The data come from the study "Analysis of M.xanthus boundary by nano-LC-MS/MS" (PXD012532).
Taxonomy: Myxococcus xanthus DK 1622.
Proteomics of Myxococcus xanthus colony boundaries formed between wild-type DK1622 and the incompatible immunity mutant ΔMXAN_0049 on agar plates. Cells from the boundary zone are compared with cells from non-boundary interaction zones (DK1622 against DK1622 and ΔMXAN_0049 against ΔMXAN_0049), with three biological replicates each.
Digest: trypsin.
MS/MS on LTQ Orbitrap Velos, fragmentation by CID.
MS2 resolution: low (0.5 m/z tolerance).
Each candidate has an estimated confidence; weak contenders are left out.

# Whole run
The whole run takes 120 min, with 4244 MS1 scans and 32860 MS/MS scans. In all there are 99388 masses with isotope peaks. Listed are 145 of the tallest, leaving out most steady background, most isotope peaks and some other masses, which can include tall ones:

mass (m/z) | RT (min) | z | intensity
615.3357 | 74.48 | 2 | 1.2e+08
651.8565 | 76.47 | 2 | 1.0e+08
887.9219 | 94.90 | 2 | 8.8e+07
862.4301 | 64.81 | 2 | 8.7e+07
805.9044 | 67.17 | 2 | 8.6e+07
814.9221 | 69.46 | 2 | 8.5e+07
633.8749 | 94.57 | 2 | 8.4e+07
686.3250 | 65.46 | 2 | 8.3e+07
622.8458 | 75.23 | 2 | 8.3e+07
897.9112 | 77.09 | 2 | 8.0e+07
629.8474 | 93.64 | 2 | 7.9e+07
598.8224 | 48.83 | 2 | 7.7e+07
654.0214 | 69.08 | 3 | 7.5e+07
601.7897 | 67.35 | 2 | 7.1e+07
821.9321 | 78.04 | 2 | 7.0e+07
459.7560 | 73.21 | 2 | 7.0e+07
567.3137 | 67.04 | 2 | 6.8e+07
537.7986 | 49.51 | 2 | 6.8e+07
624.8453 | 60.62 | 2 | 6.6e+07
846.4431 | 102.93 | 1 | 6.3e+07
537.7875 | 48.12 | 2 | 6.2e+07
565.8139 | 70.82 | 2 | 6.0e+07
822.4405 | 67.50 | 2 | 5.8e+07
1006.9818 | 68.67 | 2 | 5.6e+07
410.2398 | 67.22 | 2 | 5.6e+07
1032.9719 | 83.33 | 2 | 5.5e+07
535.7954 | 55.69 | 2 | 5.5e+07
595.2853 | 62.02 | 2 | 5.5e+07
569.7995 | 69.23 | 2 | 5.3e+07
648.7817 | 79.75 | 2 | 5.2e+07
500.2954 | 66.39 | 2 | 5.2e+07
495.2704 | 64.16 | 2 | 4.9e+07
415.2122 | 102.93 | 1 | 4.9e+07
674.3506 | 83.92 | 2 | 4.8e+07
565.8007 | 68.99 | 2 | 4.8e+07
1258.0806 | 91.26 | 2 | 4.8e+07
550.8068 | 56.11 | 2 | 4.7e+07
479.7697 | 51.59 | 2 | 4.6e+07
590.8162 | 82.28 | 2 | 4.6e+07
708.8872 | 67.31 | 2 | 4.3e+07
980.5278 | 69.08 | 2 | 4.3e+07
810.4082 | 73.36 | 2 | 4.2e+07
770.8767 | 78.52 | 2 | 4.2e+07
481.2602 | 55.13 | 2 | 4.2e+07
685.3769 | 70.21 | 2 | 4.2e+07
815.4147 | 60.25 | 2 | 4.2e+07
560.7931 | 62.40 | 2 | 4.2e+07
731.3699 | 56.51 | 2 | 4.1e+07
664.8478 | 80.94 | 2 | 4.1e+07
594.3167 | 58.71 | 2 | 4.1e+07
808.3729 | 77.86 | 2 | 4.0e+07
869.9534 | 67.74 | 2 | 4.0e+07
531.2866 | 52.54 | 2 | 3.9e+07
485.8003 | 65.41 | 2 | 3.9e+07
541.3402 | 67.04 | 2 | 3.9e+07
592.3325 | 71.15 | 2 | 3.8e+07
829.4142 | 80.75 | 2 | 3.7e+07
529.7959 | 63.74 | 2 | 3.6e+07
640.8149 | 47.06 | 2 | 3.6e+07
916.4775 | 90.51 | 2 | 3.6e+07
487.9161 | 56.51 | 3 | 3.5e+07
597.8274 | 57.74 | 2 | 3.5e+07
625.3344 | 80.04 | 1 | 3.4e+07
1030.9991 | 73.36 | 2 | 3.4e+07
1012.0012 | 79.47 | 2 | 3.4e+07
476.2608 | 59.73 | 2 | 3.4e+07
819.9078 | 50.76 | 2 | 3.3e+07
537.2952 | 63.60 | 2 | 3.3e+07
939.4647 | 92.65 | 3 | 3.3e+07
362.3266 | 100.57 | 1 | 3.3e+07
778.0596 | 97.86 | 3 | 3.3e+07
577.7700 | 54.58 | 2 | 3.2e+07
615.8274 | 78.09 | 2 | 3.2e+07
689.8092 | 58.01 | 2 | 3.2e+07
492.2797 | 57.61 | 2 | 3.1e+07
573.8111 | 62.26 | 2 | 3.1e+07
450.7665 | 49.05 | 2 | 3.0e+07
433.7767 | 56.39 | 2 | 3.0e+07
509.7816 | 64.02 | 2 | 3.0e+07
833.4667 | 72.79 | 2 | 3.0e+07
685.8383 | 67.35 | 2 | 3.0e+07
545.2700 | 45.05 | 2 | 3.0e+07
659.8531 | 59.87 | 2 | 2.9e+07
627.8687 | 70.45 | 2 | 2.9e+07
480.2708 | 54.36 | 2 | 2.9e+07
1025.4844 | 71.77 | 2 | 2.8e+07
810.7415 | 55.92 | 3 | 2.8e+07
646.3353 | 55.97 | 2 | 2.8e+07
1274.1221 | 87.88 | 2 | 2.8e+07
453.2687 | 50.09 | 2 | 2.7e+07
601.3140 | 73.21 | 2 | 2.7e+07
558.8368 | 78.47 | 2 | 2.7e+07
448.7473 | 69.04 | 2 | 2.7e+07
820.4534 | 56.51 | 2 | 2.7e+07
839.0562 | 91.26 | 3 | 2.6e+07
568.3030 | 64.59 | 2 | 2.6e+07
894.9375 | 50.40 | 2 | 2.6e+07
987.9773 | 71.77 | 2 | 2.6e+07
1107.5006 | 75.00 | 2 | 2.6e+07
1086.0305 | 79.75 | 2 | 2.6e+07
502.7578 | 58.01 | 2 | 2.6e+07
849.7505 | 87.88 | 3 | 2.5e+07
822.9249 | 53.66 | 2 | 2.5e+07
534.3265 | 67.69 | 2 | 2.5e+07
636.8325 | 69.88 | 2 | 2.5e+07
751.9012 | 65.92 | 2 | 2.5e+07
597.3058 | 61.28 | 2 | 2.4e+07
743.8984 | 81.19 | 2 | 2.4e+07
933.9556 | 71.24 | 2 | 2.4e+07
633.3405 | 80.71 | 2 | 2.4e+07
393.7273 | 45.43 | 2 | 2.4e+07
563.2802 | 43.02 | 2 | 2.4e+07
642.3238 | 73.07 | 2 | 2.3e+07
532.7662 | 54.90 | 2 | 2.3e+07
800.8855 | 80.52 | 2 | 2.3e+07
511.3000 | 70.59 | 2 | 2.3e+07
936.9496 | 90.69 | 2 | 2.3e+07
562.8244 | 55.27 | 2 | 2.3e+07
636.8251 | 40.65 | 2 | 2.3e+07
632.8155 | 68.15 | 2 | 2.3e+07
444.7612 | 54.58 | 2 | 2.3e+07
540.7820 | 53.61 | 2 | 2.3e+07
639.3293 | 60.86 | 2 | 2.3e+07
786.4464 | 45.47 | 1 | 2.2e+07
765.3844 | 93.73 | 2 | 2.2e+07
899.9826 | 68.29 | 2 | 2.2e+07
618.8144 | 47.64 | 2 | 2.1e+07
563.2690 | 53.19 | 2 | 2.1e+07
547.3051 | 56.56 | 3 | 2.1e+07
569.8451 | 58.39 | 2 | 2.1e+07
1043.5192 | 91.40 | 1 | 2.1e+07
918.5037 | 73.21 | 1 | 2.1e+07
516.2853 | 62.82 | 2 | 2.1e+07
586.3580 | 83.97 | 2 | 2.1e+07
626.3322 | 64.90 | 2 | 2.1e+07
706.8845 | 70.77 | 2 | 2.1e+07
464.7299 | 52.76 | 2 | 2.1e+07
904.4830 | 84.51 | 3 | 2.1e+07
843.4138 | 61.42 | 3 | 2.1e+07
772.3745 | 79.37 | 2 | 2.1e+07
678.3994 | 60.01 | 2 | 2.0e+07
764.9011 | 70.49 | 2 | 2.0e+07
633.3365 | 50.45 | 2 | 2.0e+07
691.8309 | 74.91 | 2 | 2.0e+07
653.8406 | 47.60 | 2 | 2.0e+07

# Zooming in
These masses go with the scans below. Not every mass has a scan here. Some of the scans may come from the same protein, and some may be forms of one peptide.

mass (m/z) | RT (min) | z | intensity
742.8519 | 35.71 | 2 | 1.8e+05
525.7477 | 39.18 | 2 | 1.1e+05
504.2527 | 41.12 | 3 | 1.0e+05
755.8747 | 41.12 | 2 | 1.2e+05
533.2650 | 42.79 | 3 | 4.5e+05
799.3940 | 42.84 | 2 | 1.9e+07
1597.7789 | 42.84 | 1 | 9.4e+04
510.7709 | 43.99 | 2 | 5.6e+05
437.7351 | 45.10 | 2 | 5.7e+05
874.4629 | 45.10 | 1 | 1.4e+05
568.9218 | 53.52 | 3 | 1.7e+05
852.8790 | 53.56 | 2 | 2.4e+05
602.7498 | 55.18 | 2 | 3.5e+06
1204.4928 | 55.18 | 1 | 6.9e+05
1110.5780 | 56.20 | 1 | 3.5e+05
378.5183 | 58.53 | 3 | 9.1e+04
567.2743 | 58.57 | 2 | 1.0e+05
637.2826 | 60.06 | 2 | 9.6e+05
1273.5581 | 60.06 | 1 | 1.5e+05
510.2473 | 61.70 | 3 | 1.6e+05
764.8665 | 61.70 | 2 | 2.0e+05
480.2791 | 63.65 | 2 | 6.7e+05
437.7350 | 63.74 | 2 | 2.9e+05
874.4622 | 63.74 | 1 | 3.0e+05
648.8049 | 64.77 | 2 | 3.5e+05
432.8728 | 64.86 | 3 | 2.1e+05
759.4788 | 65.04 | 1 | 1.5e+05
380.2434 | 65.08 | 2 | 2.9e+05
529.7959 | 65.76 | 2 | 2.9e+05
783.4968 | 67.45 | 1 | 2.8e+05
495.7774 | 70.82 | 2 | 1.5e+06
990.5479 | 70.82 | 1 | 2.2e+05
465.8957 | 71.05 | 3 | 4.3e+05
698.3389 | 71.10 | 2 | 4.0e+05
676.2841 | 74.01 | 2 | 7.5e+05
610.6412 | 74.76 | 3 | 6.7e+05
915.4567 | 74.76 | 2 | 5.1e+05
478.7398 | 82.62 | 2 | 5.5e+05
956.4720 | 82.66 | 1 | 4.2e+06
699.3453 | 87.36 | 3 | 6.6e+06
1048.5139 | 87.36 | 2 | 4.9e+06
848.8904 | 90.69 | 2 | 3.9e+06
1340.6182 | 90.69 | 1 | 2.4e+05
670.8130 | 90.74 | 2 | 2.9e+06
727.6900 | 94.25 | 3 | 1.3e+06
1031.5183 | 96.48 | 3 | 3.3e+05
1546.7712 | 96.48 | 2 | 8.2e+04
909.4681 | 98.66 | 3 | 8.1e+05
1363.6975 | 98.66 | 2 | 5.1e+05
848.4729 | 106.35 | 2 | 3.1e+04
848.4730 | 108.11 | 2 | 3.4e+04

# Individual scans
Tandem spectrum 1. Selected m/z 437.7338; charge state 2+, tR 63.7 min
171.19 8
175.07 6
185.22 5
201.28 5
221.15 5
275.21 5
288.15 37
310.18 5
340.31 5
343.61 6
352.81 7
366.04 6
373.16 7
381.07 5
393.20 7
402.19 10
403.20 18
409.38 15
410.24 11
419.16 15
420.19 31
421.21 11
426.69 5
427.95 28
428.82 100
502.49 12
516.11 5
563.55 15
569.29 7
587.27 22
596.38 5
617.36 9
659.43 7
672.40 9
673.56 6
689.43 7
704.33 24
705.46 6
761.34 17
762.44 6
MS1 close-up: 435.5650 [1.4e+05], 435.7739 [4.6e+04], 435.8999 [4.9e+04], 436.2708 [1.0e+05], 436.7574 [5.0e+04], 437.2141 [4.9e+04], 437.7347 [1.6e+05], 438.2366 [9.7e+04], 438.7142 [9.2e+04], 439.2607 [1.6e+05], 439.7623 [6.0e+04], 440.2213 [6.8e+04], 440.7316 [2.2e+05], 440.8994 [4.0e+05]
Sequence: LGSDVDIR [firm, 99%]
Source protein: Glu/Leu/Phe/Val dehydrogenase family protein (MXAN_4327, Q1D4C2)
Labelled peaks: y1 175.07, y2 288.15, y3 403.20, y5 617.36, y6 704.33, y6 2+ 352.81, y7 761.34, b2 171.19, b4 373.16, b6 587.27, b6-H2O 569.29, parent-H2O 2+ 428.82, y6 isotope 705.46, y7 isotope 762.44

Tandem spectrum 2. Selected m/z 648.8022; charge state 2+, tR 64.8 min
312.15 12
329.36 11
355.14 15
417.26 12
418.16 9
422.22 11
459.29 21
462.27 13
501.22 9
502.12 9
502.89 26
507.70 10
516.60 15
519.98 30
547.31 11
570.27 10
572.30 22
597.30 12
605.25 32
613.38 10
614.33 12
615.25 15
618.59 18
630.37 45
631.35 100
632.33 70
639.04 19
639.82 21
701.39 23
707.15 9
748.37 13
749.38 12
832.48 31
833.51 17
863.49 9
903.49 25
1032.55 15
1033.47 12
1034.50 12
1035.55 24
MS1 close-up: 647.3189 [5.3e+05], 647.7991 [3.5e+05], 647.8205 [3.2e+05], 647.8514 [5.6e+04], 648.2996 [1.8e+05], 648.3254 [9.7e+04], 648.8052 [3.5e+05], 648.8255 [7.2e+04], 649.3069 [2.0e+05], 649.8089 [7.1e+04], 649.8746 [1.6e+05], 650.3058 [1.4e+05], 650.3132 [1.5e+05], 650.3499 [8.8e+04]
Sequence: YTEAMEIFHR [firm, 99%]
Source protein: Glu/Leu/Phe/Val dehydrogenase family protein (MXAN_4327, Q1D4C2)
Labelled peaks: y2 312.15, y3 459.29, y4 572.30, y5 701.39, y6 832.48, y7 903.49, y8 1032.55, parent-H2O 2+ 639.82, y6 isotope 833.51, y8 isotope 1033.47

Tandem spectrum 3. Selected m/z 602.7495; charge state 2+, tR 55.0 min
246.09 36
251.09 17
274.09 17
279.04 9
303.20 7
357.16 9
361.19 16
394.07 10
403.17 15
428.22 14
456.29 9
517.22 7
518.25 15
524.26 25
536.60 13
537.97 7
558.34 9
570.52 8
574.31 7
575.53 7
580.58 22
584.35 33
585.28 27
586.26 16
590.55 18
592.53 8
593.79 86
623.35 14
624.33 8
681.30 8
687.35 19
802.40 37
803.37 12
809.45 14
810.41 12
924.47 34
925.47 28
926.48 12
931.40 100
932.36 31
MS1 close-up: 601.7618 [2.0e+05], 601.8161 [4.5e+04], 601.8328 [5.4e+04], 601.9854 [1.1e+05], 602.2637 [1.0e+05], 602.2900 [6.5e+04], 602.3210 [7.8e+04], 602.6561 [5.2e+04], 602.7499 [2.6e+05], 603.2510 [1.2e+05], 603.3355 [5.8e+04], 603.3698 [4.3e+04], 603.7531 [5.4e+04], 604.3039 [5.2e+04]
Sequence: C[+57.0215]IEDYYADR [firm, 99%]
Source protein: Glu/Leu/Phe/Val dehydrogenase family protein (MXAN_4327, Q1D4C2)
Labelled peaks: y3 361.19, y4 524.26, y5 687.35, y6 802.40, y7 931.40, b2 274.09, b3 403.17, b4 518.25, b5 681.30, a2 246.09, parent-H2O 2+ 593.79, y6 isotope 803.37, y7 isotope 932.36

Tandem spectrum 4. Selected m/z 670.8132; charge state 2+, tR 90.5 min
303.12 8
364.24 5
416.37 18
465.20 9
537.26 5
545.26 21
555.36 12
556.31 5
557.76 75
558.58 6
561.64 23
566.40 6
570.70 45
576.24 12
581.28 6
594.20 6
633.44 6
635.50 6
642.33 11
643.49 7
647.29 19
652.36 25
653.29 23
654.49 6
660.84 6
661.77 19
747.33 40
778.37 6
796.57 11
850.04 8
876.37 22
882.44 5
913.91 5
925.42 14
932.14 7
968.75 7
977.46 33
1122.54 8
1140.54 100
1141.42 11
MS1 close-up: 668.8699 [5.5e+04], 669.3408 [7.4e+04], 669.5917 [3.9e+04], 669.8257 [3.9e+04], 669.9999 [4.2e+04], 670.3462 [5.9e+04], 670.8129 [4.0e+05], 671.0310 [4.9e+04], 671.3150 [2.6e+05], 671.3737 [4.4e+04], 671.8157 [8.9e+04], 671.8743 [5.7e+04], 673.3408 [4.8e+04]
Sequence: TVYTEAMEIFH [firm, 99%]
Source protein: Glu/Leu/Phe/Val dehydrogenase family protein (MXAN_4327, Q1D4C2)
Labelled peaks: y2 303.12, y3 416.37, y4 545.26, y6 747.33, y7 876.37, y8 977.46, y9 1140.54, y9 2+ 570.70, b3 364.24, b4 465.20, b5 594.20, b8 925.42, y9-H2O 1122.54, b5-H2O 576.24, b6-H2O 647.29, b7-H2O 778.37, parent-H2O 2+ 661.77, y9 isotope 1141.42

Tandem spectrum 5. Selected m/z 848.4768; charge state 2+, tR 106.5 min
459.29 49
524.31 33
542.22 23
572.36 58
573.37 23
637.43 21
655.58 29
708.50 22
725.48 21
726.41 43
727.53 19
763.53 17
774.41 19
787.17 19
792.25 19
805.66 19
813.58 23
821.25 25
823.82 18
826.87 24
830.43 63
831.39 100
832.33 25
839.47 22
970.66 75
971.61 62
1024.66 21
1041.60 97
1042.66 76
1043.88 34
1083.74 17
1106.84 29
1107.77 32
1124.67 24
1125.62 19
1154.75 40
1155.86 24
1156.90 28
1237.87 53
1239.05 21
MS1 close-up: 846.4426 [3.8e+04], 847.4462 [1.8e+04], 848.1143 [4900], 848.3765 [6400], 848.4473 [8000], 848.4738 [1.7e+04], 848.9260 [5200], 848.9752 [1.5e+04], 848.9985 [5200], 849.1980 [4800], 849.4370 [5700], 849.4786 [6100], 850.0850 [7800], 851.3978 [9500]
Sequence: EGLELLANGNIILNGR [good, 90%]
Source protein: Glu/Leu/Phe/Val dehydrogenase family protein (MXAN_4327, Q1D4C2)
Labelled peaks: y4 459.29, y5 572.36, y9 970.66, y10 1041.60, y11 1154.75, b5 542.22, b7 726.41, b11 1124.67, b12 1237.87, y10-NH3 1024.66, b5-H2O 524.31, b6-H2O 637.43, b7-H2O 708.50, y5 isotope 573.37, b7 isotope 727.53, y10 isotope 1042.66, b11 isotope 1125.62, y11 isotope 1155.86, b12 isotope 1239.05

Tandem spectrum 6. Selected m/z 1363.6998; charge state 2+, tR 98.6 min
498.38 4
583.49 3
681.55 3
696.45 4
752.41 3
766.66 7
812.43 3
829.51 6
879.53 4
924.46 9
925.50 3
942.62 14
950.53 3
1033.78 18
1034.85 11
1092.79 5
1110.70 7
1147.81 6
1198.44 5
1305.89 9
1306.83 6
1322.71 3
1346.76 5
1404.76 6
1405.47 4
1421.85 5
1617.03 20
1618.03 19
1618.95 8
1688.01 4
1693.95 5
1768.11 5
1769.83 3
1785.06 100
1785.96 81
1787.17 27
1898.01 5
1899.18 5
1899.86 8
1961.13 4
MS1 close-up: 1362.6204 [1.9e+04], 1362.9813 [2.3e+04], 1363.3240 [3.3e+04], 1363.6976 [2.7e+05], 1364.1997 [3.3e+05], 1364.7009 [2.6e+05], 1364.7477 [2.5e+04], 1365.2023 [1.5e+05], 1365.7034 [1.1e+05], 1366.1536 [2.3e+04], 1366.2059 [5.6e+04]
Sequence: SMIGPDIDIPAPDVGTNPGIMALLYR [good, 90%]
Source protein: Glu/Leu/Phe/Val dehydrogenase family protein (MXAN_4327, Q1D4C2)
Labelled peaks: y6 766.66, y7 879.53, y9 1033.78, y10 1147.81, y12 1305.89, y15 1617.03, y16 1688.01, y17 1785.06, y23 2+ 1198.44, b8 829.51, b9 942.62, b11 1110.70, b13 1322.71, b14 1421.85, b17 1693.95, b20 1961.13, y17-NH3 1768.11, b6-H2O 583.49, b7-H2O 696.45, b9-H2O 924.46, b11-H2O 1092.79, b9-H2O isotope 925.50, y9 isotope 1034.85, y12 isotope 1306.83, y15 isotope 1618.03, y17 isotope 1785.96

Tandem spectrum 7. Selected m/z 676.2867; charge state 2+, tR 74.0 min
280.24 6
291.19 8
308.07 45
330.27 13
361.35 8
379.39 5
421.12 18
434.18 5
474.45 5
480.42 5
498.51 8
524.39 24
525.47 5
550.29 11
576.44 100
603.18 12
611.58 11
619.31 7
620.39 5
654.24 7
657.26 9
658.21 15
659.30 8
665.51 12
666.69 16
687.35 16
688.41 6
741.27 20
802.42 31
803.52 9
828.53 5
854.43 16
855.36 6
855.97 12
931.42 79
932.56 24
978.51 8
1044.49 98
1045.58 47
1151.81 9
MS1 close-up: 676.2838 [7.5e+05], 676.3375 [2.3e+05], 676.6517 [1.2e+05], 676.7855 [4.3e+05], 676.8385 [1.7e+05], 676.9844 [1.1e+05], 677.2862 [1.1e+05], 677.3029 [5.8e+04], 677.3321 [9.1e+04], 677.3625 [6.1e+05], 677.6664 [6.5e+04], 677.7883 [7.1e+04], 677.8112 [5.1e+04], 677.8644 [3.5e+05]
Compared with scan 3, this peptide measures about 147.07 Da heavier. Recurring here: that scan's y3, y4, y5, y6 and y7. Moved by the same mass: scan 3's b2 to 421.12 (b3 here), b3 to 550.29 (b4 here), b4 to 665.51 (b5 here), b5 to 828.53 (b6 here).
Sequence: FC[+57.0215]IEDYYADR [firm, 99%]
Source protein: Glu/Leu/Phe/Val dehydrogenase family protein (MXAN_4327, Q1D4C2)
Labelled peaks: y3 361.35, y4 524.39, y5 687.35, y6 802.42, y7 931.42, y8 1044.49, y9 2+ 603.18, b2 308.07, b3 421.12, b4 550.29, b5 665.51, b6 828.53, b2-NH3 291.19, a2 280.24, y4 isotope 525.47, y5 isotope 688.41, y6 isotope 803.52, y7 isotope 932.56, y8 isotope 1045.58

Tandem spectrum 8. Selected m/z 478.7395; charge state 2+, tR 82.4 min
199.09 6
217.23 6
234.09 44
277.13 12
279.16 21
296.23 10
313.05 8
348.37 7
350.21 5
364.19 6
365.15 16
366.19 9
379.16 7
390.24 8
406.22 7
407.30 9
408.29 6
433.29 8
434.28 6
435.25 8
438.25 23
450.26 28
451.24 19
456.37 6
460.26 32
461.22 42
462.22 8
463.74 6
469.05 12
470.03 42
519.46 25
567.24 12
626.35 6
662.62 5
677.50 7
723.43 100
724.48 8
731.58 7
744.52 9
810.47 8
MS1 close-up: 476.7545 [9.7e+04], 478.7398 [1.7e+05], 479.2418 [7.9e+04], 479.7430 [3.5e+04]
Sequence: YLLEGFSQ [firm, 98%]
Source protein: Glu/Leu/Phe/Val dehydrogenase family protein (MXAN_4327, Q1D4C2)
Labelled peaks: y2 234.09, y4 438.25, y5 567.24, b2 277.13, b3 390.24, b6 723.43, b7 810.47, y3-NH3 364.19, parent-H2O 2+ 470.03, b6 isotope 724.48

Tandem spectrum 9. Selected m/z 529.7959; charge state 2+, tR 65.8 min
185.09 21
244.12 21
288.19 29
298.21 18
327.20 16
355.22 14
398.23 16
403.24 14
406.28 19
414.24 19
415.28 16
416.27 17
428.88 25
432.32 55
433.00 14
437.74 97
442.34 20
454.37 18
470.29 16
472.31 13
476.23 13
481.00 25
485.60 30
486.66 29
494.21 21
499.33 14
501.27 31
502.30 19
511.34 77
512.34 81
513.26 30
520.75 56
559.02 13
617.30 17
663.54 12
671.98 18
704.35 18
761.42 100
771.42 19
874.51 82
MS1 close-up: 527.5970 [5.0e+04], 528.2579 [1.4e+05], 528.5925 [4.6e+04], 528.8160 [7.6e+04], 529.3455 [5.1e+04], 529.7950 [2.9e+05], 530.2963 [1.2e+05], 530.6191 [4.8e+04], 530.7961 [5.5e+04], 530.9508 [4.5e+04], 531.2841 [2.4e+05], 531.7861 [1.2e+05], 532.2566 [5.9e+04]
Against scan 1, this peptide measures about 184.12 Da heavier. The peaks in common include that scan's y2, y3, y5, y6 and y7. Moved by the same mass: scan 1's b2 to 355.22 (b4 here), b6 to 771.42 (b8 here).
Sequence: ALLGSDVDIR [firm, 99%]
Source protein: Glu/Leu/Phe/Val dehydrogenase family protein (MXAN_4327, Q1D4C2)
Labelled peaks: y2 288.19, y3 403.24, y4 502.30, y5 617.30, y6 704.35, y7 761.42, y8 874.51, y8 2+ 437.74, b2 185.09, b3 298.21, b4 355.22, b5 442.34, b8 771.42, a4 327.20, parent-H2O 2+ 520.75

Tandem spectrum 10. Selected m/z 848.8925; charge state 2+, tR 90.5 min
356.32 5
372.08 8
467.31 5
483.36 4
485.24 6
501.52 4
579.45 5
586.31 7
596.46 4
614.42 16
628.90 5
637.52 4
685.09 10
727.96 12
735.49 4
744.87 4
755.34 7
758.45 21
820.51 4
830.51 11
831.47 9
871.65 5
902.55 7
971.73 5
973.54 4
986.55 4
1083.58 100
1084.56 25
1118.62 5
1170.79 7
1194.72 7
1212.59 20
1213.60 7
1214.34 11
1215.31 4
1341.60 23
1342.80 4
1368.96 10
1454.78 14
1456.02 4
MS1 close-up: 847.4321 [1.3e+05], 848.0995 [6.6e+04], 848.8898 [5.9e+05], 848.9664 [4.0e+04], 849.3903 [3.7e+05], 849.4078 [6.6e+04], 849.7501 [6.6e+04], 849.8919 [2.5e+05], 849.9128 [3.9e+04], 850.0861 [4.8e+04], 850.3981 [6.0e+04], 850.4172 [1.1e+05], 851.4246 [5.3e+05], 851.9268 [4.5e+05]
Sequence: LELEEPDYEHIFY [firm, 99%]
Source protein: Glu/Leu/Phe/Val dehydrogenase family protein (MXAN_4327, Q1D4C2)
Labelled peaks: y4 579.45, y7 986.55, y8 1083.58, y9 1212.59, y10 1341.60, y11 1454.78, y11 2+ 727.96, b3 356.32, b4 485.24, b5 614.42, b9 1118.62, b11 2+ 685.09, b12 2+ 758.45, y9-H2O 1194.72, b4-H2O 467.31, b5-H2O 596.46, a5 586.31, y8 isotope 1084.56, y9 isotope 1213.60, y10 isotope 1342.80

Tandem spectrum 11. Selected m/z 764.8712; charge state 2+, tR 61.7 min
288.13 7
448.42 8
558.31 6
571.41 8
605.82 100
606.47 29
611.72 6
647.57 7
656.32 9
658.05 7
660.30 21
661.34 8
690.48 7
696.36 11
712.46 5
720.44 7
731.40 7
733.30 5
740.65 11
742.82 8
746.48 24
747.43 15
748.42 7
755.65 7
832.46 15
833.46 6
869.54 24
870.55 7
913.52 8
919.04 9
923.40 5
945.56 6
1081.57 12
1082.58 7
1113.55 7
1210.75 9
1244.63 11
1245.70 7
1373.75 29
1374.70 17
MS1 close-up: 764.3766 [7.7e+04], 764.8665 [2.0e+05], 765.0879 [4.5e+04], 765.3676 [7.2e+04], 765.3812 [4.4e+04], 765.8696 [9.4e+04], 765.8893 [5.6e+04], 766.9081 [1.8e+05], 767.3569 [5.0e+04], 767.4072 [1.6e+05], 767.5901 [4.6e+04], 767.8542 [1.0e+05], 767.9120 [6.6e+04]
Sequence: VRLELEEPDYEH [firm, 99%]
Source protein: Glu/Leu/Phe/Val dehydrogenase family protein (MXAN_4327, Q1D4C2)
Labelled peaks: y3 448.42, y5 660.30, b6 740.65, b7 869.54, b9 1081.57, b10 1244.63, b11 1373.75, a6 712.46, y5 isotope 661.34, b7 isotope 870.55, b9 isotope 1082.58, b10 isotope 1245.70, b11 isotope 1374.70

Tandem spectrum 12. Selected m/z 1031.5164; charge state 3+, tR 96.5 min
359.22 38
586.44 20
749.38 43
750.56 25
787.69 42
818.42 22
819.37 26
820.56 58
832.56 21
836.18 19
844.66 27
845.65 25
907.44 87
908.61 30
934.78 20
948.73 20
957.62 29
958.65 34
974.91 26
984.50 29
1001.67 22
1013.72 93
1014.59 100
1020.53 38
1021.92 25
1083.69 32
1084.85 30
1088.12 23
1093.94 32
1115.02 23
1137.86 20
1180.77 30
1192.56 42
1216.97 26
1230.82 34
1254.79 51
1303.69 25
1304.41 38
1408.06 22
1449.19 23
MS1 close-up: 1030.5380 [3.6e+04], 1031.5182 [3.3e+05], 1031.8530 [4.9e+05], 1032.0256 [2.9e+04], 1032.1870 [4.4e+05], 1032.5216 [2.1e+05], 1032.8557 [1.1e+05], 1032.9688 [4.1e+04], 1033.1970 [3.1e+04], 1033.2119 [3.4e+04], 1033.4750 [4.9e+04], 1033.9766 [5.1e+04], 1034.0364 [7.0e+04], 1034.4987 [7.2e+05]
Sequence: LLAVNDADGTIFNGDGIDVTALSAYVQDPK [good, 90%]
Source protein: Glu/Leu/Phe/Val dehydrogenase family protein (MXAN_4327, Q1D4C2)
Labelled peaks: y3 359.22, y5 586.44, y6 749.38, y7 820.56, y8 907.44, y9 1020.53, y11 1192.56, b11 1083.69, b12 1230.82, b16 2+ 787.69, b20 2+ 1001.67, b22 2+ 1093.94, b26 2+ 1303.69, y6 isotope 750.56, y8 isotope 908.61

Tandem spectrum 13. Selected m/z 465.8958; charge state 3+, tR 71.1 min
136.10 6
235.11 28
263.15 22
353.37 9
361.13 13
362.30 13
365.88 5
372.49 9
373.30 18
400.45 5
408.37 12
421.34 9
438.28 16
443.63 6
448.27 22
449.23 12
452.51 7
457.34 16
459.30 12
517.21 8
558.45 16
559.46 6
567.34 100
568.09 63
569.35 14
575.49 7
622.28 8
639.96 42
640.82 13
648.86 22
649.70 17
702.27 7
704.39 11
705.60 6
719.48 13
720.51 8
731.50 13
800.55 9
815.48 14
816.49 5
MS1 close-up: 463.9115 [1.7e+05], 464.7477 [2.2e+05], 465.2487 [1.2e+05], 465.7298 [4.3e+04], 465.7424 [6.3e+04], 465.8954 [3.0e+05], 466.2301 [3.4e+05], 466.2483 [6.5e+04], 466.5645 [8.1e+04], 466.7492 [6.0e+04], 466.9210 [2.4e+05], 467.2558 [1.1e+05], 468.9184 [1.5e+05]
Sequence: VYTEAMEIFHR [firm, 99%]
Source protein: Glu/Leu/Phe/Val dehydrogenase family protein (MXAN_4327, Q1D4C2)
Labelled peaks: y3 459.30, y7 2+ 452.51, y8 2+ 517.21, y9 2+ 567.34, y10 2+ 648.86, b2 263.15, y9-H2O 2+ 558.45, y10-H2O 2+ 639.96, a2 235.11, imm Y 136.10

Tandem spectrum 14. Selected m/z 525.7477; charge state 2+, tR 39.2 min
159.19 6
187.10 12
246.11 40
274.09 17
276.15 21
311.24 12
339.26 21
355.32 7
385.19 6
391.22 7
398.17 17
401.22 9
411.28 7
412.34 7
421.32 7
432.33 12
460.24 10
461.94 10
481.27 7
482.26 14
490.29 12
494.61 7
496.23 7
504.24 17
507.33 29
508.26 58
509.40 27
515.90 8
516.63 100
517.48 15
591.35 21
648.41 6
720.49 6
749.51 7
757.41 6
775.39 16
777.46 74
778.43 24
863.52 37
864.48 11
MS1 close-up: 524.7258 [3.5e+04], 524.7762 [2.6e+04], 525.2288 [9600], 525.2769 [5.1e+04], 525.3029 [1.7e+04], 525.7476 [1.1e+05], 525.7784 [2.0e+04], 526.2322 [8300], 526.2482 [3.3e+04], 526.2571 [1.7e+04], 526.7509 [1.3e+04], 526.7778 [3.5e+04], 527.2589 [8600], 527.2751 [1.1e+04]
Sequence: C[+57.0215]IGETVDTR [firm, 99%]
Source protein: Glu/Leu/Phe/Val dehydrogenase family protein (MXAN_4327, Q1D4C2)
Labelled peaks: y2 276.15, y3 391.22, y4 490.29, y5 591.35, y6 720.49, y7 777.46, b2 274.09, b4 460.24, b7 775.39, b7-H2O 757.41, a2 246.11, parent-H2O 2+ 516.63, y7 isotope 778.43

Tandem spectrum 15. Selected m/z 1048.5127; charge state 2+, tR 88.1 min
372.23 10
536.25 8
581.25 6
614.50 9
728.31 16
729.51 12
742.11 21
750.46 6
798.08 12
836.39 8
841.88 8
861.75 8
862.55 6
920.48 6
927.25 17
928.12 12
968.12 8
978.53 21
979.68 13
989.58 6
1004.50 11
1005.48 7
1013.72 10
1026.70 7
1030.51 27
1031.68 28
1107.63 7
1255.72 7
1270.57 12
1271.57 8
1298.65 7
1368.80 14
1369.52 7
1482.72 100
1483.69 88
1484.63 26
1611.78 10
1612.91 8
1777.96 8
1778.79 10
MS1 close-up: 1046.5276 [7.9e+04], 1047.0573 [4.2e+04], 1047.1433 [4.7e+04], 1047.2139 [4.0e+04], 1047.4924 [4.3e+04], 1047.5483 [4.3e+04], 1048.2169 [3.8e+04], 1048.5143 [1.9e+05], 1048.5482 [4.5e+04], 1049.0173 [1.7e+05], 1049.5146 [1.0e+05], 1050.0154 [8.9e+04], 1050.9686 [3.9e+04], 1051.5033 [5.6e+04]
Against scan 10, the neutral mass is about 399.24 Da heavier. The peaks in common include that scan's b5. Shifted by that mass: scan 10's y4 to 978.53 (y8 here), y8 to 1482.72 (y12 here), y9 to 1611.78 (y13 here).
Sequence: LELEEPDYEHIFYVTAK [firm, 99%]
Source protein: Glu/Leu/Phe/Val dehydrogenase family protein (MXAN_4327, Q1D4C2)
Labelled peaks: y5 581.25, y6 728.31, y8 978.53, y9 1107.63, y10 1270.57, y12 1482.72, y12 2+ 742.11, y13 1611.78, b5 614.50, b8 989.58, b10 1255.72, b14 1777.96, b11 or y11-NH3 1368.80, y8 isotope 979.68, y10 isotope 1271.57, y12 isotope 1483.69, y13 isotope 1612.91, b14 isotope 1778.79

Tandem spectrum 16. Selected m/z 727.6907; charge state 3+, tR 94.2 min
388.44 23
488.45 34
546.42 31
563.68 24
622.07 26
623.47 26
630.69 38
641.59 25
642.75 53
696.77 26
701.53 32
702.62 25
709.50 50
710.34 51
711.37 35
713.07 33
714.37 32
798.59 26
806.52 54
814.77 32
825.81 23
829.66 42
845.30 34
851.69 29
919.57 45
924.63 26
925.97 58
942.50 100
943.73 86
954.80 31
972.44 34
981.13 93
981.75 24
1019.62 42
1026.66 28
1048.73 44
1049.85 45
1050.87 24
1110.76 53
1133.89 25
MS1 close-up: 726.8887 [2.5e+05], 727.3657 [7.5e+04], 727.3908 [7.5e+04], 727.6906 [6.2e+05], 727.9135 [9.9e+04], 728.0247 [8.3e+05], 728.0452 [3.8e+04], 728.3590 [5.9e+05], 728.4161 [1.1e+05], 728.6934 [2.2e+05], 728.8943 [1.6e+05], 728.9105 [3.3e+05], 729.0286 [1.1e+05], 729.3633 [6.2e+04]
Relative to scan 6, the neutral mass is about 545.33 Da lighter. The peaks in common include scan 6's b8, b9 and b11. Moved by the same mass: that scan's y9 to 488.45 (y5 here).
Sequence: SMIGPDIDIPAPDVGTNPGIMA [tentative, 60%]
Source protein: Glu/Leu/Phe/Val dehydrogenase family protein (MXAN_4327, Q1D4C2), if the peptide is right
Labelled peaks: y5 488.45, b7 714.37, b8 829.66, b9 942.50, b11 1110.76, b20 2+ 981.13, b19 2+ or b9-H2O 924.63

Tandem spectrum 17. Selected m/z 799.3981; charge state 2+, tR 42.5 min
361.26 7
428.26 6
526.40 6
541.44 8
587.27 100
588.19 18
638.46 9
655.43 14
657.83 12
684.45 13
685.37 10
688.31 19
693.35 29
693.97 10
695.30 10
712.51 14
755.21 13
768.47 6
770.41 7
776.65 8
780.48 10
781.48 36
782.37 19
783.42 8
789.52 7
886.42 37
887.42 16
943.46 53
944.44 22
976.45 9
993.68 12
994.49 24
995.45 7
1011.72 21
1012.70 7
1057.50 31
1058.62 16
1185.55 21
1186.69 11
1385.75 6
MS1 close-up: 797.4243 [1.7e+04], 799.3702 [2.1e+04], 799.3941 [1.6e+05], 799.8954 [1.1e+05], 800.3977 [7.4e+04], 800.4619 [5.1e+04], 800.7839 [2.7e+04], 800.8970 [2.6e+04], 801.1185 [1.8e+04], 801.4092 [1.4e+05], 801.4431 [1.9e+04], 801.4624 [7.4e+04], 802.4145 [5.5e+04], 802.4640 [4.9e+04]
Sequence: LVAEGANGPTTPEADR [firm, 99%]
Source protein: Glu/Leu/Phe/Val dehydrogenase family protein (MXAN_4327, Q1D4C2)
Labelled peaks: y3 361.26, y5 587.27, y6 688.31, y7 789.52, y8 886.42, y9 943.46, y10 1057.50, y12 1185.55, y13 2+ 657.83, y14 1385.75, y14 2+ 693.35, b6 541.44, b7 655.43, b8 712.51, b7-NH3 638.46, b8-NH3 695.30, b11-NH3 994.49, y14-H2O 2+ or a8 684.45, y5 isotope 588.19, y8 isotope 887.42, y9 isotope 944.44, b11-NH3 isotope 995.45, y10 isotope 1058.62, y12 isotope 1186.69

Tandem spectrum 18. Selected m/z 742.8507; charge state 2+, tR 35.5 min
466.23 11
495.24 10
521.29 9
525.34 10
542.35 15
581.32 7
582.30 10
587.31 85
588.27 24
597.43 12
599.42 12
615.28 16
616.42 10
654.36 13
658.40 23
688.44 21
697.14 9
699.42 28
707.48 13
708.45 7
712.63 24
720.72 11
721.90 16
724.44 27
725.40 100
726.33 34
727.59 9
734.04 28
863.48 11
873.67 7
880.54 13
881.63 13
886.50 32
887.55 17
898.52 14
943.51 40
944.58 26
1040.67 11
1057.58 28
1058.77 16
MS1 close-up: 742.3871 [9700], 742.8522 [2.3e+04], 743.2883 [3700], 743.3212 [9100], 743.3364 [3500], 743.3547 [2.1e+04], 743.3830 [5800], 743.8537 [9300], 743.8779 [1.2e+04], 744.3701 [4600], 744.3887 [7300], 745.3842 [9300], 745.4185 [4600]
Against scan 17, this peptide measures about 113.09 Da lighter. Recurring here: that scan's y5, y6, y8, y9 and y10. Moved by the same mass: that scan's b7 to 542.35 (b6 here), b8 to 599.42 (b7 here).
Sequence: VAEGANGPTTPEADR [good, 90%]
Source protein: Glu/Leu/Phe/Val dehydrogenase family protein (MXAN_4327, Q1D4C2)
Labelled peaks: y5 587.31, y6 688.44, y8 886.50, y9 943.51, y10 1057.58, b6 542.35, b7 599.42, b10 898.52, b6-NH3 525.34, b7-H2O 581.32, b7-NH3 582.30, b10-H2O 880.54, parent-H2O 2+ 734.04, y5 isotope 588.27, y8 isotope 887.55, y9 isotope 944.58, y10 isotope 1058.77

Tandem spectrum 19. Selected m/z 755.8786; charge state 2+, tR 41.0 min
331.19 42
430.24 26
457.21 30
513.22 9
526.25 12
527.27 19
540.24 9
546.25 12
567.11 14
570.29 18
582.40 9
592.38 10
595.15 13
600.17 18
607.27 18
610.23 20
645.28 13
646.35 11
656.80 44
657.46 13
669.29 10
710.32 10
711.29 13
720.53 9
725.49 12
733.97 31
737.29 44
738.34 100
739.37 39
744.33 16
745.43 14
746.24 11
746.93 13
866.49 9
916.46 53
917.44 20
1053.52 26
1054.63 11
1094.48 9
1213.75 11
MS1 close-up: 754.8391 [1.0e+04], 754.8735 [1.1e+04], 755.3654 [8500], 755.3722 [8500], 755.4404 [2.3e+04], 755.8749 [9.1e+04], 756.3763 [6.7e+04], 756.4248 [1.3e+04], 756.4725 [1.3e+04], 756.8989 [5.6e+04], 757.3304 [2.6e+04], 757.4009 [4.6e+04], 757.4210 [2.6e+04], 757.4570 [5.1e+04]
Sequence: VVVC[+57.0215]HGDVVEQGGR [firm, 99%]
Source protein: DUF4336 domain-containing protein (MXAN_6654, Q1CXV2)
Labelled peaks: y5 546.25, y6 645.28, y7 744.33, y9 916.46, y10 1053.52, y10 2+ 527.27, y11 2+ 607.27, y12 2+ 656.80, b5 595.15, b8 866.49, b10 1094.48, a4 or y8 2+ 430.24, parent-H2O 2+ 746.93, y9 isotope 917.44, y10 isotope 1054.63

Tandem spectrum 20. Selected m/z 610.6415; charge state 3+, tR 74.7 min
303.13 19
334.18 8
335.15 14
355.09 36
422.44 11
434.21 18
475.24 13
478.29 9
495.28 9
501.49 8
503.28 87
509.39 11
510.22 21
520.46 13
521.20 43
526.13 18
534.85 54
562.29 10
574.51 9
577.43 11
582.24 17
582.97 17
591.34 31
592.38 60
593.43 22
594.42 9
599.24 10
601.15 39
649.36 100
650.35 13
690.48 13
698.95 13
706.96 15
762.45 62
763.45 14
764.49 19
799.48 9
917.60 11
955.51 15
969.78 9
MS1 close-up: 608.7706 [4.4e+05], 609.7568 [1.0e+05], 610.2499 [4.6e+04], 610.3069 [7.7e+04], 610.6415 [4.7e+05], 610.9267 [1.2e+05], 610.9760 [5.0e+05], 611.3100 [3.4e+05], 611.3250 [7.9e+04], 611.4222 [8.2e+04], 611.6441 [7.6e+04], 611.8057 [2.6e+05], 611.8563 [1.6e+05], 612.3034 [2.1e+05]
Sequence: FGNVGSHAANILSQMGAR [firm, 99%]
Source protein: Glu/Leu/Phe/Val dehydrogenase family protein (MXAN_4327, Q1D4C2)
Labelled peaks: y3 303.13, y4 434.21, y6 649.36, y7 762.45, y9 2+ 495.28, y14 2+ 706.96, b5 475.24, b10 955.51, b10 2+ 478.29, b11 2+ 534.85, b12 2+ 591.34, b14 2+ 698.95, b15 2+ 764.49, y5 or b6 562.29, y6 isotope 650.35, y7 isotope 763.45

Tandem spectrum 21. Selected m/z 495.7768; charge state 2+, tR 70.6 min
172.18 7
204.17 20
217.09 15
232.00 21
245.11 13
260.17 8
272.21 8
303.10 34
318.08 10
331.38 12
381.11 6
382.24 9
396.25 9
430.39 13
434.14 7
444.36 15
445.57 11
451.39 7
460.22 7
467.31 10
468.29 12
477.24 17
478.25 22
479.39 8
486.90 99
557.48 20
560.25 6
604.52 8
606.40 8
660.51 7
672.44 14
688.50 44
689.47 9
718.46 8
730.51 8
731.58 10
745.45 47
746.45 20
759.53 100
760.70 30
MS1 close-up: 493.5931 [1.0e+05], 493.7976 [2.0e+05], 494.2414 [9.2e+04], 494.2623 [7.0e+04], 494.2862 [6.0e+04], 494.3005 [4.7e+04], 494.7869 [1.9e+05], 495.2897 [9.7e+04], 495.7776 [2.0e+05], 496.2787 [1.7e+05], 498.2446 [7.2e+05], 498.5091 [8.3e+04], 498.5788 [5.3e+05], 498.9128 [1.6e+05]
Sequence: C[+57.0215]AAMILALK [firm, 99%]
Source protein: Glu/Leu/Phe/Val dehydrogenase family protein (MXAN_4327, Q1D4C2)
Labelled peaks: y2 260.17, y3 331.38, y4 444.36, y5 557.48, y6 688.50, y7 759.53, b2 232.00, b3 303.10, b4 434.14, b6 660.51, a2 204.17, parent-H2O 2+ 486.90, y6 isotope 689.47, y7 isotope 760.70

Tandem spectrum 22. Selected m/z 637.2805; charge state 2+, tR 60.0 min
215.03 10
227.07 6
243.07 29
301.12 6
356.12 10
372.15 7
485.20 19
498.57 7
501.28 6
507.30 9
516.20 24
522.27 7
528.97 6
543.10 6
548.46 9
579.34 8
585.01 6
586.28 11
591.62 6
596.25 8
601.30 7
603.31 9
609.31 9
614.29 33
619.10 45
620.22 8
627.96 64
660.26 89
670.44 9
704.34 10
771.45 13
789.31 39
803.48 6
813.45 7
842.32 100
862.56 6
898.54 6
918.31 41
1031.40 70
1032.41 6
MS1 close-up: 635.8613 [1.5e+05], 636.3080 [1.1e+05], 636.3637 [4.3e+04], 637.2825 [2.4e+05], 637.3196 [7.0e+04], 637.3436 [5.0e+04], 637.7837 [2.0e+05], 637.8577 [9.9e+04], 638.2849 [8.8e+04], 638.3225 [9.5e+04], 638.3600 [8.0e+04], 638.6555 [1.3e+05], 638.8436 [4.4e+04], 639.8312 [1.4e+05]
Relative to scan 11, this peptide measures about 255.18 Da lighter. The peaks in common include that scan's y5. Shifted by that mass: scan 11's b6 to 485.20 (b4 here), b7 to 614.29 (b5 here).
Sequence: LELEEPDYEH [good, 85%]
Source protein: Glu/Leu/Phe/Val dehydrogenase family protein (MXAN_4327, Q1D4C2)
Labelled peaks: y5 660.26, y6 789.31, y7 918.31, y8 1031.40, y8 2+ 516.20, b2 243.07, b3 356.12, b4 485.20, b5 614.29, y8-H2O 2+ 507.30, b5-H2O 596.25, a2 215.03, a5 586.28, parent-H2O 2+ 627.96, y8 isotope 1032.41

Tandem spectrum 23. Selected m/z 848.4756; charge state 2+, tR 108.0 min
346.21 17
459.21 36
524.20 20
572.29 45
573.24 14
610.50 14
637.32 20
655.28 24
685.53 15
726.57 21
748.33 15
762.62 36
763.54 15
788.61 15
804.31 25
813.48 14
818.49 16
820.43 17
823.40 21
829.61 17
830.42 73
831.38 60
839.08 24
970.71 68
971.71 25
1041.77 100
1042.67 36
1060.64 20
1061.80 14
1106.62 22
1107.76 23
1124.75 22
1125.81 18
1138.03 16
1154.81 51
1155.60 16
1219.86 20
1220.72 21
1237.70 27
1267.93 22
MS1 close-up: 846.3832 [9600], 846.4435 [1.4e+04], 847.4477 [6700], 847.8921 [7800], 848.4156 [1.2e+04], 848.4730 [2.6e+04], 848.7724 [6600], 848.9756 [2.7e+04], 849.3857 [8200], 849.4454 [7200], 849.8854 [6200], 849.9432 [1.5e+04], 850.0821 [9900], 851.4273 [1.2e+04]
Same precursor as scan 5, but 2 min later. Shared peaks include scan 5's b7, b11, b12, y4, y5, y9, y10 and y11.
Sequence: EGLELLANGNIILNGR [firm, 99%]
Source protein: Glu/Leu/Phe/Val dehydrogenase family protein (MXAN_4327, Q1D4C2)
Labelled peaks: y3 346.21, y4 459.21, y5 572.29, y6 685.53, y9 970.71, y10 1041.77, y11 1154.81, y12 1267.93, b7 726.57, b11 1124.75, b12 1237.70, b11-NH3 1107.76, b12-H2O 1219.86, b12-NH3 1220.72, y5 isotope 573.24, y9 isotope 971.71, y10 isotope 1042.67, b11 isotope 1125.81

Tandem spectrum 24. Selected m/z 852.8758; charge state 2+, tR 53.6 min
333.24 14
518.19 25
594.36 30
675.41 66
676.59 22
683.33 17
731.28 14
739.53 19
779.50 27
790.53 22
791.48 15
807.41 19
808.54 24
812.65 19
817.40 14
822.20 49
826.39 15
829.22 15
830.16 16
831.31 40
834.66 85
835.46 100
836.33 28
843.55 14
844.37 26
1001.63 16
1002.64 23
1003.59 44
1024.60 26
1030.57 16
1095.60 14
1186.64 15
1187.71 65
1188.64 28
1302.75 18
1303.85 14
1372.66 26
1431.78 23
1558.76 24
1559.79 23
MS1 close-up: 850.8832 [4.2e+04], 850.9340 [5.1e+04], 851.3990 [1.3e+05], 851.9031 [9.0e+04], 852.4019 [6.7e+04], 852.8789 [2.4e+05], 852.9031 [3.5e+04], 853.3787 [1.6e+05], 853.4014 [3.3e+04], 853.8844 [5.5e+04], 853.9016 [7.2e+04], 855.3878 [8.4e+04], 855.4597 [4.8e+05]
Against scan 3, the neutral mass is about 500.25 Da heavier. Shared peaks include that scan's b4. Moved by the same mass: that scan's y4 to 1024.60 (y9 here), y5 to 1187.71 (y10 here), y6 to 1302.75 (y11 here), y7 to 1431.78 (y12 here).
Sequence: C[+57.0215]IEDYYADRGESVK [firm, 99%]
Source protein: Glu/Leu/Phe/Val dehydrogenase family protein (MXAN_4327, Q1D4C2)
Labelled peaks: y3 333.24, y6 675.41, y7 790.53, y9 1024.60, y10 1187.71, y11 1302.75, y12 1431.78, b4 518.19, b6 844.37, b8 1030.57, b9 1186.64, b11 1372.66, b13 1558.76, y8-H2O 843.55, b6-H2O 826.39, y6 isotope 676.59, y10 isotope 1188.64, y11 isotope 1303.85, b13 isotope 1559.79

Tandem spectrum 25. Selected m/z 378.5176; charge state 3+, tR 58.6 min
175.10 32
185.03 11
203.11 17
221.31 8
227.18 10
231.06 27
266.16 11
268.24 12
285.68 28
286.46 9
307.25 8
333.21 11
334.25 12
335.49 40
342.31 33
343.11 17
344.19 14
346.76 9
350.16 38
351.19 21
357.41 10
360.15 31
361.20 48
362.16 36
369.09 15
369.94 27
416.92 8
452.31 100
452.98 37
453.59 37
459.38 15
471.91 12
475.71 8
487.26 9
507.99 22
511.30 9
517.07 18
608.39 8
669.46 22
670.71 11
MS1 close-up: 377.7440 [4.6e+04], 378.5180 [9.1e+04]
Relative to scan 13, this peptide measures about 262.13 Da lighter. The peaks in common include that scan's y3, y7 2+ and y8 2+.
Sequence: TEAMEIFHR [firm, 99%]
Source protein: Glu/Leu/Phe/Val dehydrogenase family protein (MXAN_4327, Q1D4C2)
Labelled peaks: y1 175.10, y3 459.38, y6 2+ 416.92, y7 2+ 452.31, y8 2+ 517.07, b2 231.06, a2 203.11

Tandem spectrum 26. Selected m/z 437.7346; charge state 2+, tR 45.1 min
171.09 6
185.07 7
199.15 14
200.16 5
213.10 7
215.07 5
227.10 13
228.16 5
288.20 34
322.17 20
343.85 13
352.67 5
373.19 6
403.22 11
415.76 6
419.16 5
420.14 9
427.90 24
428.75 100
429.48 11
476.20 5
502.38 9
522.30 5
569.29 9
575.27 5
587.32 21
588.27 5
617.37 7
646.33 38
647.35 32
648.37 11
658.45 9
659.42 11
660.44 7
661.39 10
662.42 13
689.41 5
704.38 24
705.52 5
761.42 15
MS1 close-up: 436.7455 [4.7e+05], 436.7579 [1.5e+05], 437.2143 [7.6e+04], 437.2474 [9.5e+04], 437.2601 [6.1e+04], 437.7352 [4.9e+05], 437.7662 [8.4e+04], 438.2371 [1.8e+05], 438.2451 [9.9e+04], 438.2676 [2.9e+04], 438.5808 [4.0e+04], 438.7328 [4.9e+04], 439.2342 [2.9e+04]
Same precursor as scan 1, but 19 min earlier. The peaks in common include scan 1's b4, b6, y2, y3, y5, y6, y6 2+ and y7.
Sequence: LGSDVDIR [firm, 99%]
Source protein: Glu/Leu/Phe/Val dehydrogenase family protein (MXAN_4327, Q1D4C2)
Labelled peaks: y2 288.20, y3 403.22, y4 502.38, y5 617.37, y6 704.38, y6 2+ 352.67, y7 761.42, b2 171.09, b4 373.19, b6 587.32, y6-H2O 2+ 343.85, b6-H2O 569.29, parent-H2O 2+ 428.75, b6 isotope 588.27, y6 isotope 705.52

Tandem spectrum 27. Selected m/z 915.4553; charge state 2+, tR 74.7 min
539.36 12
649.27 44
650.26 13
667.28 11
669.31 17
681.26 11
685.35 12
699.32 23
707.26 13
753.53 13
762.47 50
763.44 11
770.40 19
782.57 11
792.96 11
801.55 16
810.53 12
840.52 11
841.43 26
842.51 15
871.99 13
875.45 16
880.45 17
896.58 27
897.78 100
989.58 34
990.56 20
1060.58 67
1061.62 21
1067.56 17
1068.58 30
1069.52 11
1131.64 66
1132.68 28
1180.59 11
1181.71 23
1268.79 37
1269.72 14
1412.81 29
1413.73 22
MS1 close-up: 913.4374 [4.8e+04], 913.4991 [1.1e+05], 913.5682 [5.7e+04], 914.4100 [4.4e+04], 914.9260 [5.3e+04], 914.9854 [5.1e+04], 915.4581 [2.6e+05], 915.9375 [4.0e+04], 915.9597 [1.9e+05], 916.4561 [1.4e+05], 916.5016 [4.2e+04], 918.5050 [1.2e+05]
Sequence: FGNVGSHAANILSQMGAR [firm, 99%]
Source protein: Glu/Leu/Phe/Val dehydrogenase family protein (MXAN_4327, Q1D4C2)
Labelled peaks: y6 649.27, y7 762.47, y8 875.45, y9 989.58, y10 1060.58, y11 1131.64, y12 1268.79, y14 1412.81, b7 699.32, b8 770.40, b9 841.43, b11 1068.58, b12 1181.71, b16 2+ 792.96, b7-H2O 681.26, b8-NH3 753.53, y6 isotope 650.26, y7 isotope 763.44, b9 isotope 842.51, y9 isotope 990.56, y10 isotope 1061.62, b11 isotope 1069.52, y11 isotope 1132.68, y12 isotope 1269.72, y14 isotope 1413.73

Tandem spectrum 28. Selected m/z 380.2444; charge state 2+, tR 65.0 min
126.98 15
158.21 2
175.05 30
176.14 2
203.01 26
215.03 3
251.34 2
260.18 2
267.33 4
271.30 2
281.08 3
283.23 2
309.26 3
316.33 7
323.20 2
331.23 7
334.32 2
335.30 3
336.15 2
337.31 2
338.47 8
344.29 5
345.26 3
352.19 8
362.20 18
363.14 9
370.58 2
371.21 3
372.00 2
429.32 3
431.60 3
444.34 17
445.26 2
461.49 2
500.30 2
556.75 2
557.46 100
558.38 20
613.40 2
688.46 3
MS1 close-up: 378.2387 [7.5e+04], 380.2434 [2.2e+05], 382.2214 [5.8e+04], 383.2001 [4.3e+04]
Against scan 21, the neutral mass is about 231.06 Da lighter. The peaks in common include scan 21's y2, y3, y4, y5 and y6. Shifted by that mass: scan 21's b4 to 203.01 (b2 here), b6 to 429.32 (b4 here).
Sequence: AMILALK [firm, 99%]
Source protein: Glu/Leu/Phe/Val dehydrogenase family protein (MXAN_4327, Q1D4C2)
Labelled peaks: y2 260.18, y3 331.23, y4 444.34, y5 557.46, y6 688.46, b2 203.01, b3 316.33, b4 429.32, b5 500.30, b6 613.40, a2 175.05, y4 isotope 445.26, y5 isotope 558.38

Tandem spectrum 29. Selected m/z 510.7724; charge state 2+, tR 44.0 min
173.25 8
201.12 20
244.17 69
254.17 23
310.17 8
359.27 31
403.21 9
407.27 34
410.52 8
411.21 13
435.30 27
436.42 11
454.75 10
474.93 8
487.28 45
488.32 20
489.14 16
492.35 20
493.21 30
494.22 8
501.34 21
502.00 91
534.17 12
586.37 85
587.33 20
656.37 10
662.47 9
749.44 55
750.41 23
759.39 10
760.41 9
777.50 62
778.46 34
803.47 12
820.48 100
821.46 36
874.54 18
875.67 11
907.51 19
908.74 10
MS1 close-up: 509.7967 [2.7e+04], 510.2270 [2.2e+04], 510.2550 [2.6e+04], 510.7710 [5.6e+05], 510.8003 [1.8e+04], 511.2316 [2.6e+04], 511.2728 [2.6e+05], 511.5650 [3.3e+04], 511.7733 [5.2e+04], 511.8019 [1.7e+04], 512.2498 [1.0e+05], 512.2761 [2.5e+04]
Compared with scan 12, this peptide measures about 2072.00 Da lighter. The peaks in common include scan 12's y3, y5, y6, y7 and y8.
Sequence: LSAYVQDPK [firm, 99%]
Source protein: Glu/Leu/Phe/Val dehydrogenase family protein (MXAN_4327, Q1D4C2)
Labelled peaks: y3 359.27, y4 487.28, y5 586.37, y6 749.44, y7 820.48, y8 907.51, b2 201.12, b4 435.30, b6 662.47, b7 777.50, b8 874.54, y7-NH3 803.47, b3-H2O 254.17, b7-H2O 759.39, a2 173.25, y2 or a3 244.17, parent-H2O 2+ 502.00, b4 isotope 436.42, y4 isotope 488.32, y5 isotope 587.33, y6 isotope 750.41, b7 isotope 778.46, y7 isotope 821.46, b8 isotope 875.67

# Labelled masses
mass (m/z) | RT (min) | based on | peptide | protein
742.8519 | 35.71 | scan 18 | VAEGANGPTTPEADR | Glu/Leu/Phe/Val dehydrogenase family protein (Q1D4C2)
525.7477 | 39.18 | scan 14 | C[+57.0215]IGETVDTR | Glu/Leu/Phe/Val dehydrogenase family protein (Q1D4C2)
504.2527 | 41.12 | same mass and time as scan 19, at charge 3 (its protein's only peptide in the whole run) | VVVC[+57.0215]HGDVVEQGGR | DUF4336 domain-containing protein (Q1CXV2) (rests on one peptide)
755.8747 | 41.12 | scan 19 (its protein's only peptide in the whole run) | VVVC[+57.0215]HGDVVEQGGR | DUF4336 domain-containing protein (Q1CXV2) (rests on one peptide)
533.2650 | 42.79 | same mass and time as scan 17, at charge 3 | LVAEGANGPTTPEADR | Glu/Leu/Phe/Val dehydrogenase family protein (Q1D4C2)
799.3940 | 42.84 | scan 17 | LVAEGANGPTTPEADR | Glu/Leu/Phe/Val dehydrogenase family protein (Q1D4C2)
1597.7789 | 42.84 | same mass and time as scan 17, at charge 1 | LVAEGANGPTTPEADR | Glu/Leu/Phe/Val dehydrogenase family protein (Q1D4C2)
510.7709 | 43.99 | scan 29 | LSAYVQDPK | Glu/Leu/Phe/Val dehydrogenase family protein (Q1D4C2)
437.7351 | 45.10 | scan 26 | LGSDVDIR | Glu/Leu/Phe/Val dehydrogenase family protein (Q1D4C2)
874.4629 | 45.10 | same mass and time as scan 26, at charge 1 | LGSDVDIR | Glu/Leu/Phe/Val dehydrogenase family protein (Q1D4C2)
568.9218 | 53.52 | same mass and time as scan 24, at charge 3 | C[+57.0215]IEDYYADRGESVK | Glu/Leu/Phe/Val dehydrogenase family protein (Q1D4C2)
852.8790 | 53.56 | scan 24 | C[+57.0215]IEDYYADRGESVK | Glu/Leu/Phe/Val dehydrogenase family protein (Q1D4C2)
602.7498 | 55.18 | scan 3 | C[+57.0215]IEDYYADR | Glu/Leu/Phe/Val dehydrogenase family protein (Q1D4C2)
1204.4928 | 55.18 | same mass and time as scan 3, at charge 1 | C[+57.0215]IEDYYADR | Glu/Leu/Phe/Val dehydrogenase family protein (Q1D4C2)
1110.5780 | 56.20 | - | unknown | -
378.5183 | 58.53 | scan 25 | TEAMEIFHR | Glu/Leu/Phe/Val dehydrogenase family protein (Q1D4C2)
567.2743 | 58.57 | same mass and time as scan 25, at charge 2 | TEAMEIFHR | Glu/Leu/Phe/Val dehydrogenase family protein (Q1D4C2)
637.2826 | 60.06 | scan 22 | LELEEPDYEH | Glu/Leu/Phe/Val dehydrogenase family protein (Q1D4C2)
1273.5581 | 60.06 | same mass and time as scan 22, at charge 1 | LELEEPDYEH | Glu/Leu/Phe/Val dehydrogenase family protein (Q1D4C2)
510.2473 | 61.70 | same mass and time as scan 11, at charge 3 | VRLELEEPDYEH | Glu/Leu/Phe/Val dehydrogenase family protein (Q1D4C2)
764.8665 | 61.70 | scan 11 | VRLELEEPDYEH | Glu/Leu/Phe/Val dehydrogenase family protein (Q1D4C2)
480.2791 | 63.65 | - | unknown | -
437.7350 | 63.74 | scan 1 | LGSDVDIR | Glu/Leu/Phe/Val dehydrogenase family protein (Q1D4C2)
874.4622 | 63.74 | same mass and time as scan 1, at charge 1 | LGSDVDIR | Glu/Leu/Phe/Val dehydrogenase family protein (Q1D4C2)
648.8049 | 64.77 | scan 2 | YTEAMEIFHR | Glu/Leu/Phe/Val dehydrogenase family protein (Q1D4C2)
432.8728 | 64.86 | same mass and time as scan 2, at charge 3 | YTEAMEIFHR | Glu/Leu/Phe/Val dehydrogenase family protein (Q1D4C2)
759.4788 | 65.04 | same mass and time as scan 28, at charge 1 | AMILALK | Glu/Leu/Phe/Val dehydrogenase family protein (Q1D4C2)
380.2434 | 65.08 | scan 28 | AMILALK | Glu/Leu/Phe/Val dehydrogenase family protein (Q1D4C2)
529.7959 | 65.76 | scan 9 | ALLGSDVDIR | Glu/Leu/Phe/Val dehydrogenase family protein (Q1D4C2)
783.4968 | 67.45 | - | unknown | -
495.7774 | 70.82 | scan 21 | C[+57.0215]AAMILALK | Glu/Leu/Phe/Val dehydrogenase family protein (Q1D4C2)
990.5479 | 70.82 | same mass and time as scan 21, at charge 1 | C[+57.0215]AAMILALK | Glu/Leu/Phe/Val dehydrogenase family protein (Q1D4C2)
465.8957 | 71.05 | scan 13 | VYTEAMEIFHR | Glu/Leu/Phe/Val dehydrogenase family protein (Q1D4C2)
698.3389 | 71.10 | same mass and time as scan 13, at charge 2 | VYTEAMEIFHR | Glu/Leu/Phe/Val dehydrogenase family protein (Q1D4C2)
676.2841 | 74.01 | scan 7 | FC[+57.0215]IEDYYADR | Glu/Leu/Phe/Val dehydrogenase family protein (Q1D4C2)
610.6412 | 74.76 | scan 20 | FGNVGSHAANILSQMGAR | Glu/Leu/Phe/Val dehydrogenase family protein (Q1D4C2)
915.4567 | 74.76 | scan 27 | FGNVGSHAANILSQMGAR | Glu/Leu/Phe/Val dehydrogenase family protein (Q1D4C2)
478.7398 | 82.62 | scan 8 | YLLEGFSQ | Glu/Leu/Phe/Val dehydrogenase family protein (Q1D4C2)
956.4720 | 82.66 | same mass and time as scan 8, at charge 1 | YLLEGFSQ | Glu/Leu/Phe/Val dehydrogenase family protein (Q1D4C2)
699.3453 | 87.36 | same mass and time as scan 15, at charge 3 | LELEEPDYEHIFYVTAK | Glu/Leu/Phe/Val dehydrogenase family protein (Q1D4C2)
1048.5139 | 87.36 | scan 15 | LELEEPDYEHIFYVTAK | Glu/Leu/Phe/Val dehydrogenase family protein (Q1D4C2)
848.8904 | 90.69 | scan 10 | LELEEPDYEHIFY | Glu/Leu/Phe/Val dehydrogenase family protein (Q1D4C2)
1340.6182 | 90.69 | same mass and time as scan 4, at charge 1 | TVYTEAMEIFH | Glu/Leu/Phe/Val dehydrogenase family protein (Q1D4C2)
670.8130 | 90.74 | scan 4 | TVYTEAMEIFH | Glu/Leu/Phe/Val dehydrogenase family protein (Q1D4C2)
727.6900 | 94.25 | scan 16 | SMIGPDIDIPAPDVGTNPGIMA (uncertain) | Glu/Leu/Phe/Val dehydrogenase family protein (Q1D4C2), if the peptide is right
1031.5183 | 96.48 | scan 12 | LLAVNDADGTIFNGDGIDVTALSAYVQDPK | Glu/Leu/Phe/Val dehydrogenase family protein (Q1D4C2)
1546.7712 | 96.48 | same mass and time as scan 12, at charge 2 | LLAVNDADGTIFNGDGIDVTALSAYVQDPK | Glu/Leu/Phe/Val dehydrogenase family protein (Q1D4C2)
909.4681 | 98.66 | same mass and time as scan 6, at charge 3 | SMIGPDIDIPAPDVGTNPGIMALLYR | Glu/Leu/Phe/Val dehydrogenase family protein (Q1D4C2)
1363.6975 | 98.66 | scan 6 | SMIGPDIDIPAPDVGTNPGIMALLYR | Glu/Leu/Phe/Val dehydrogenase family protein (Q1D4C2)
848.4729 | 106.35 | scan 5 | EGLELLANGNIILNGR | Glu/Leu/Phe/Val dehydrogenase family protein (Q1D4C2)
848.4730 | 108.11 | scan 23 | EGLELLANGNIILNGR | Glu/Leu/Phe/Val dehydrogenase family protein (Q1D4C2)

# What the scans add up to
- Scans 1, 2, 3, 4, 5, 6, 7, 8, 9, 10, 11, 12, 13, 14, 15, 17, 18, 20, 21, 22, 23, 24, 25, 26, 27, 28 and 29: 24 peptides of Glu/Leu/Phe/Val dehydrogenase family protein (MXAN_4327, Q1D4C2). These scans cover residues 11-22, 33-51, 79-104, 205-230, 269-283, 292-339, 388-403, 479-496 and 502-509 of its 509 residues. Scan 16 may belong here too.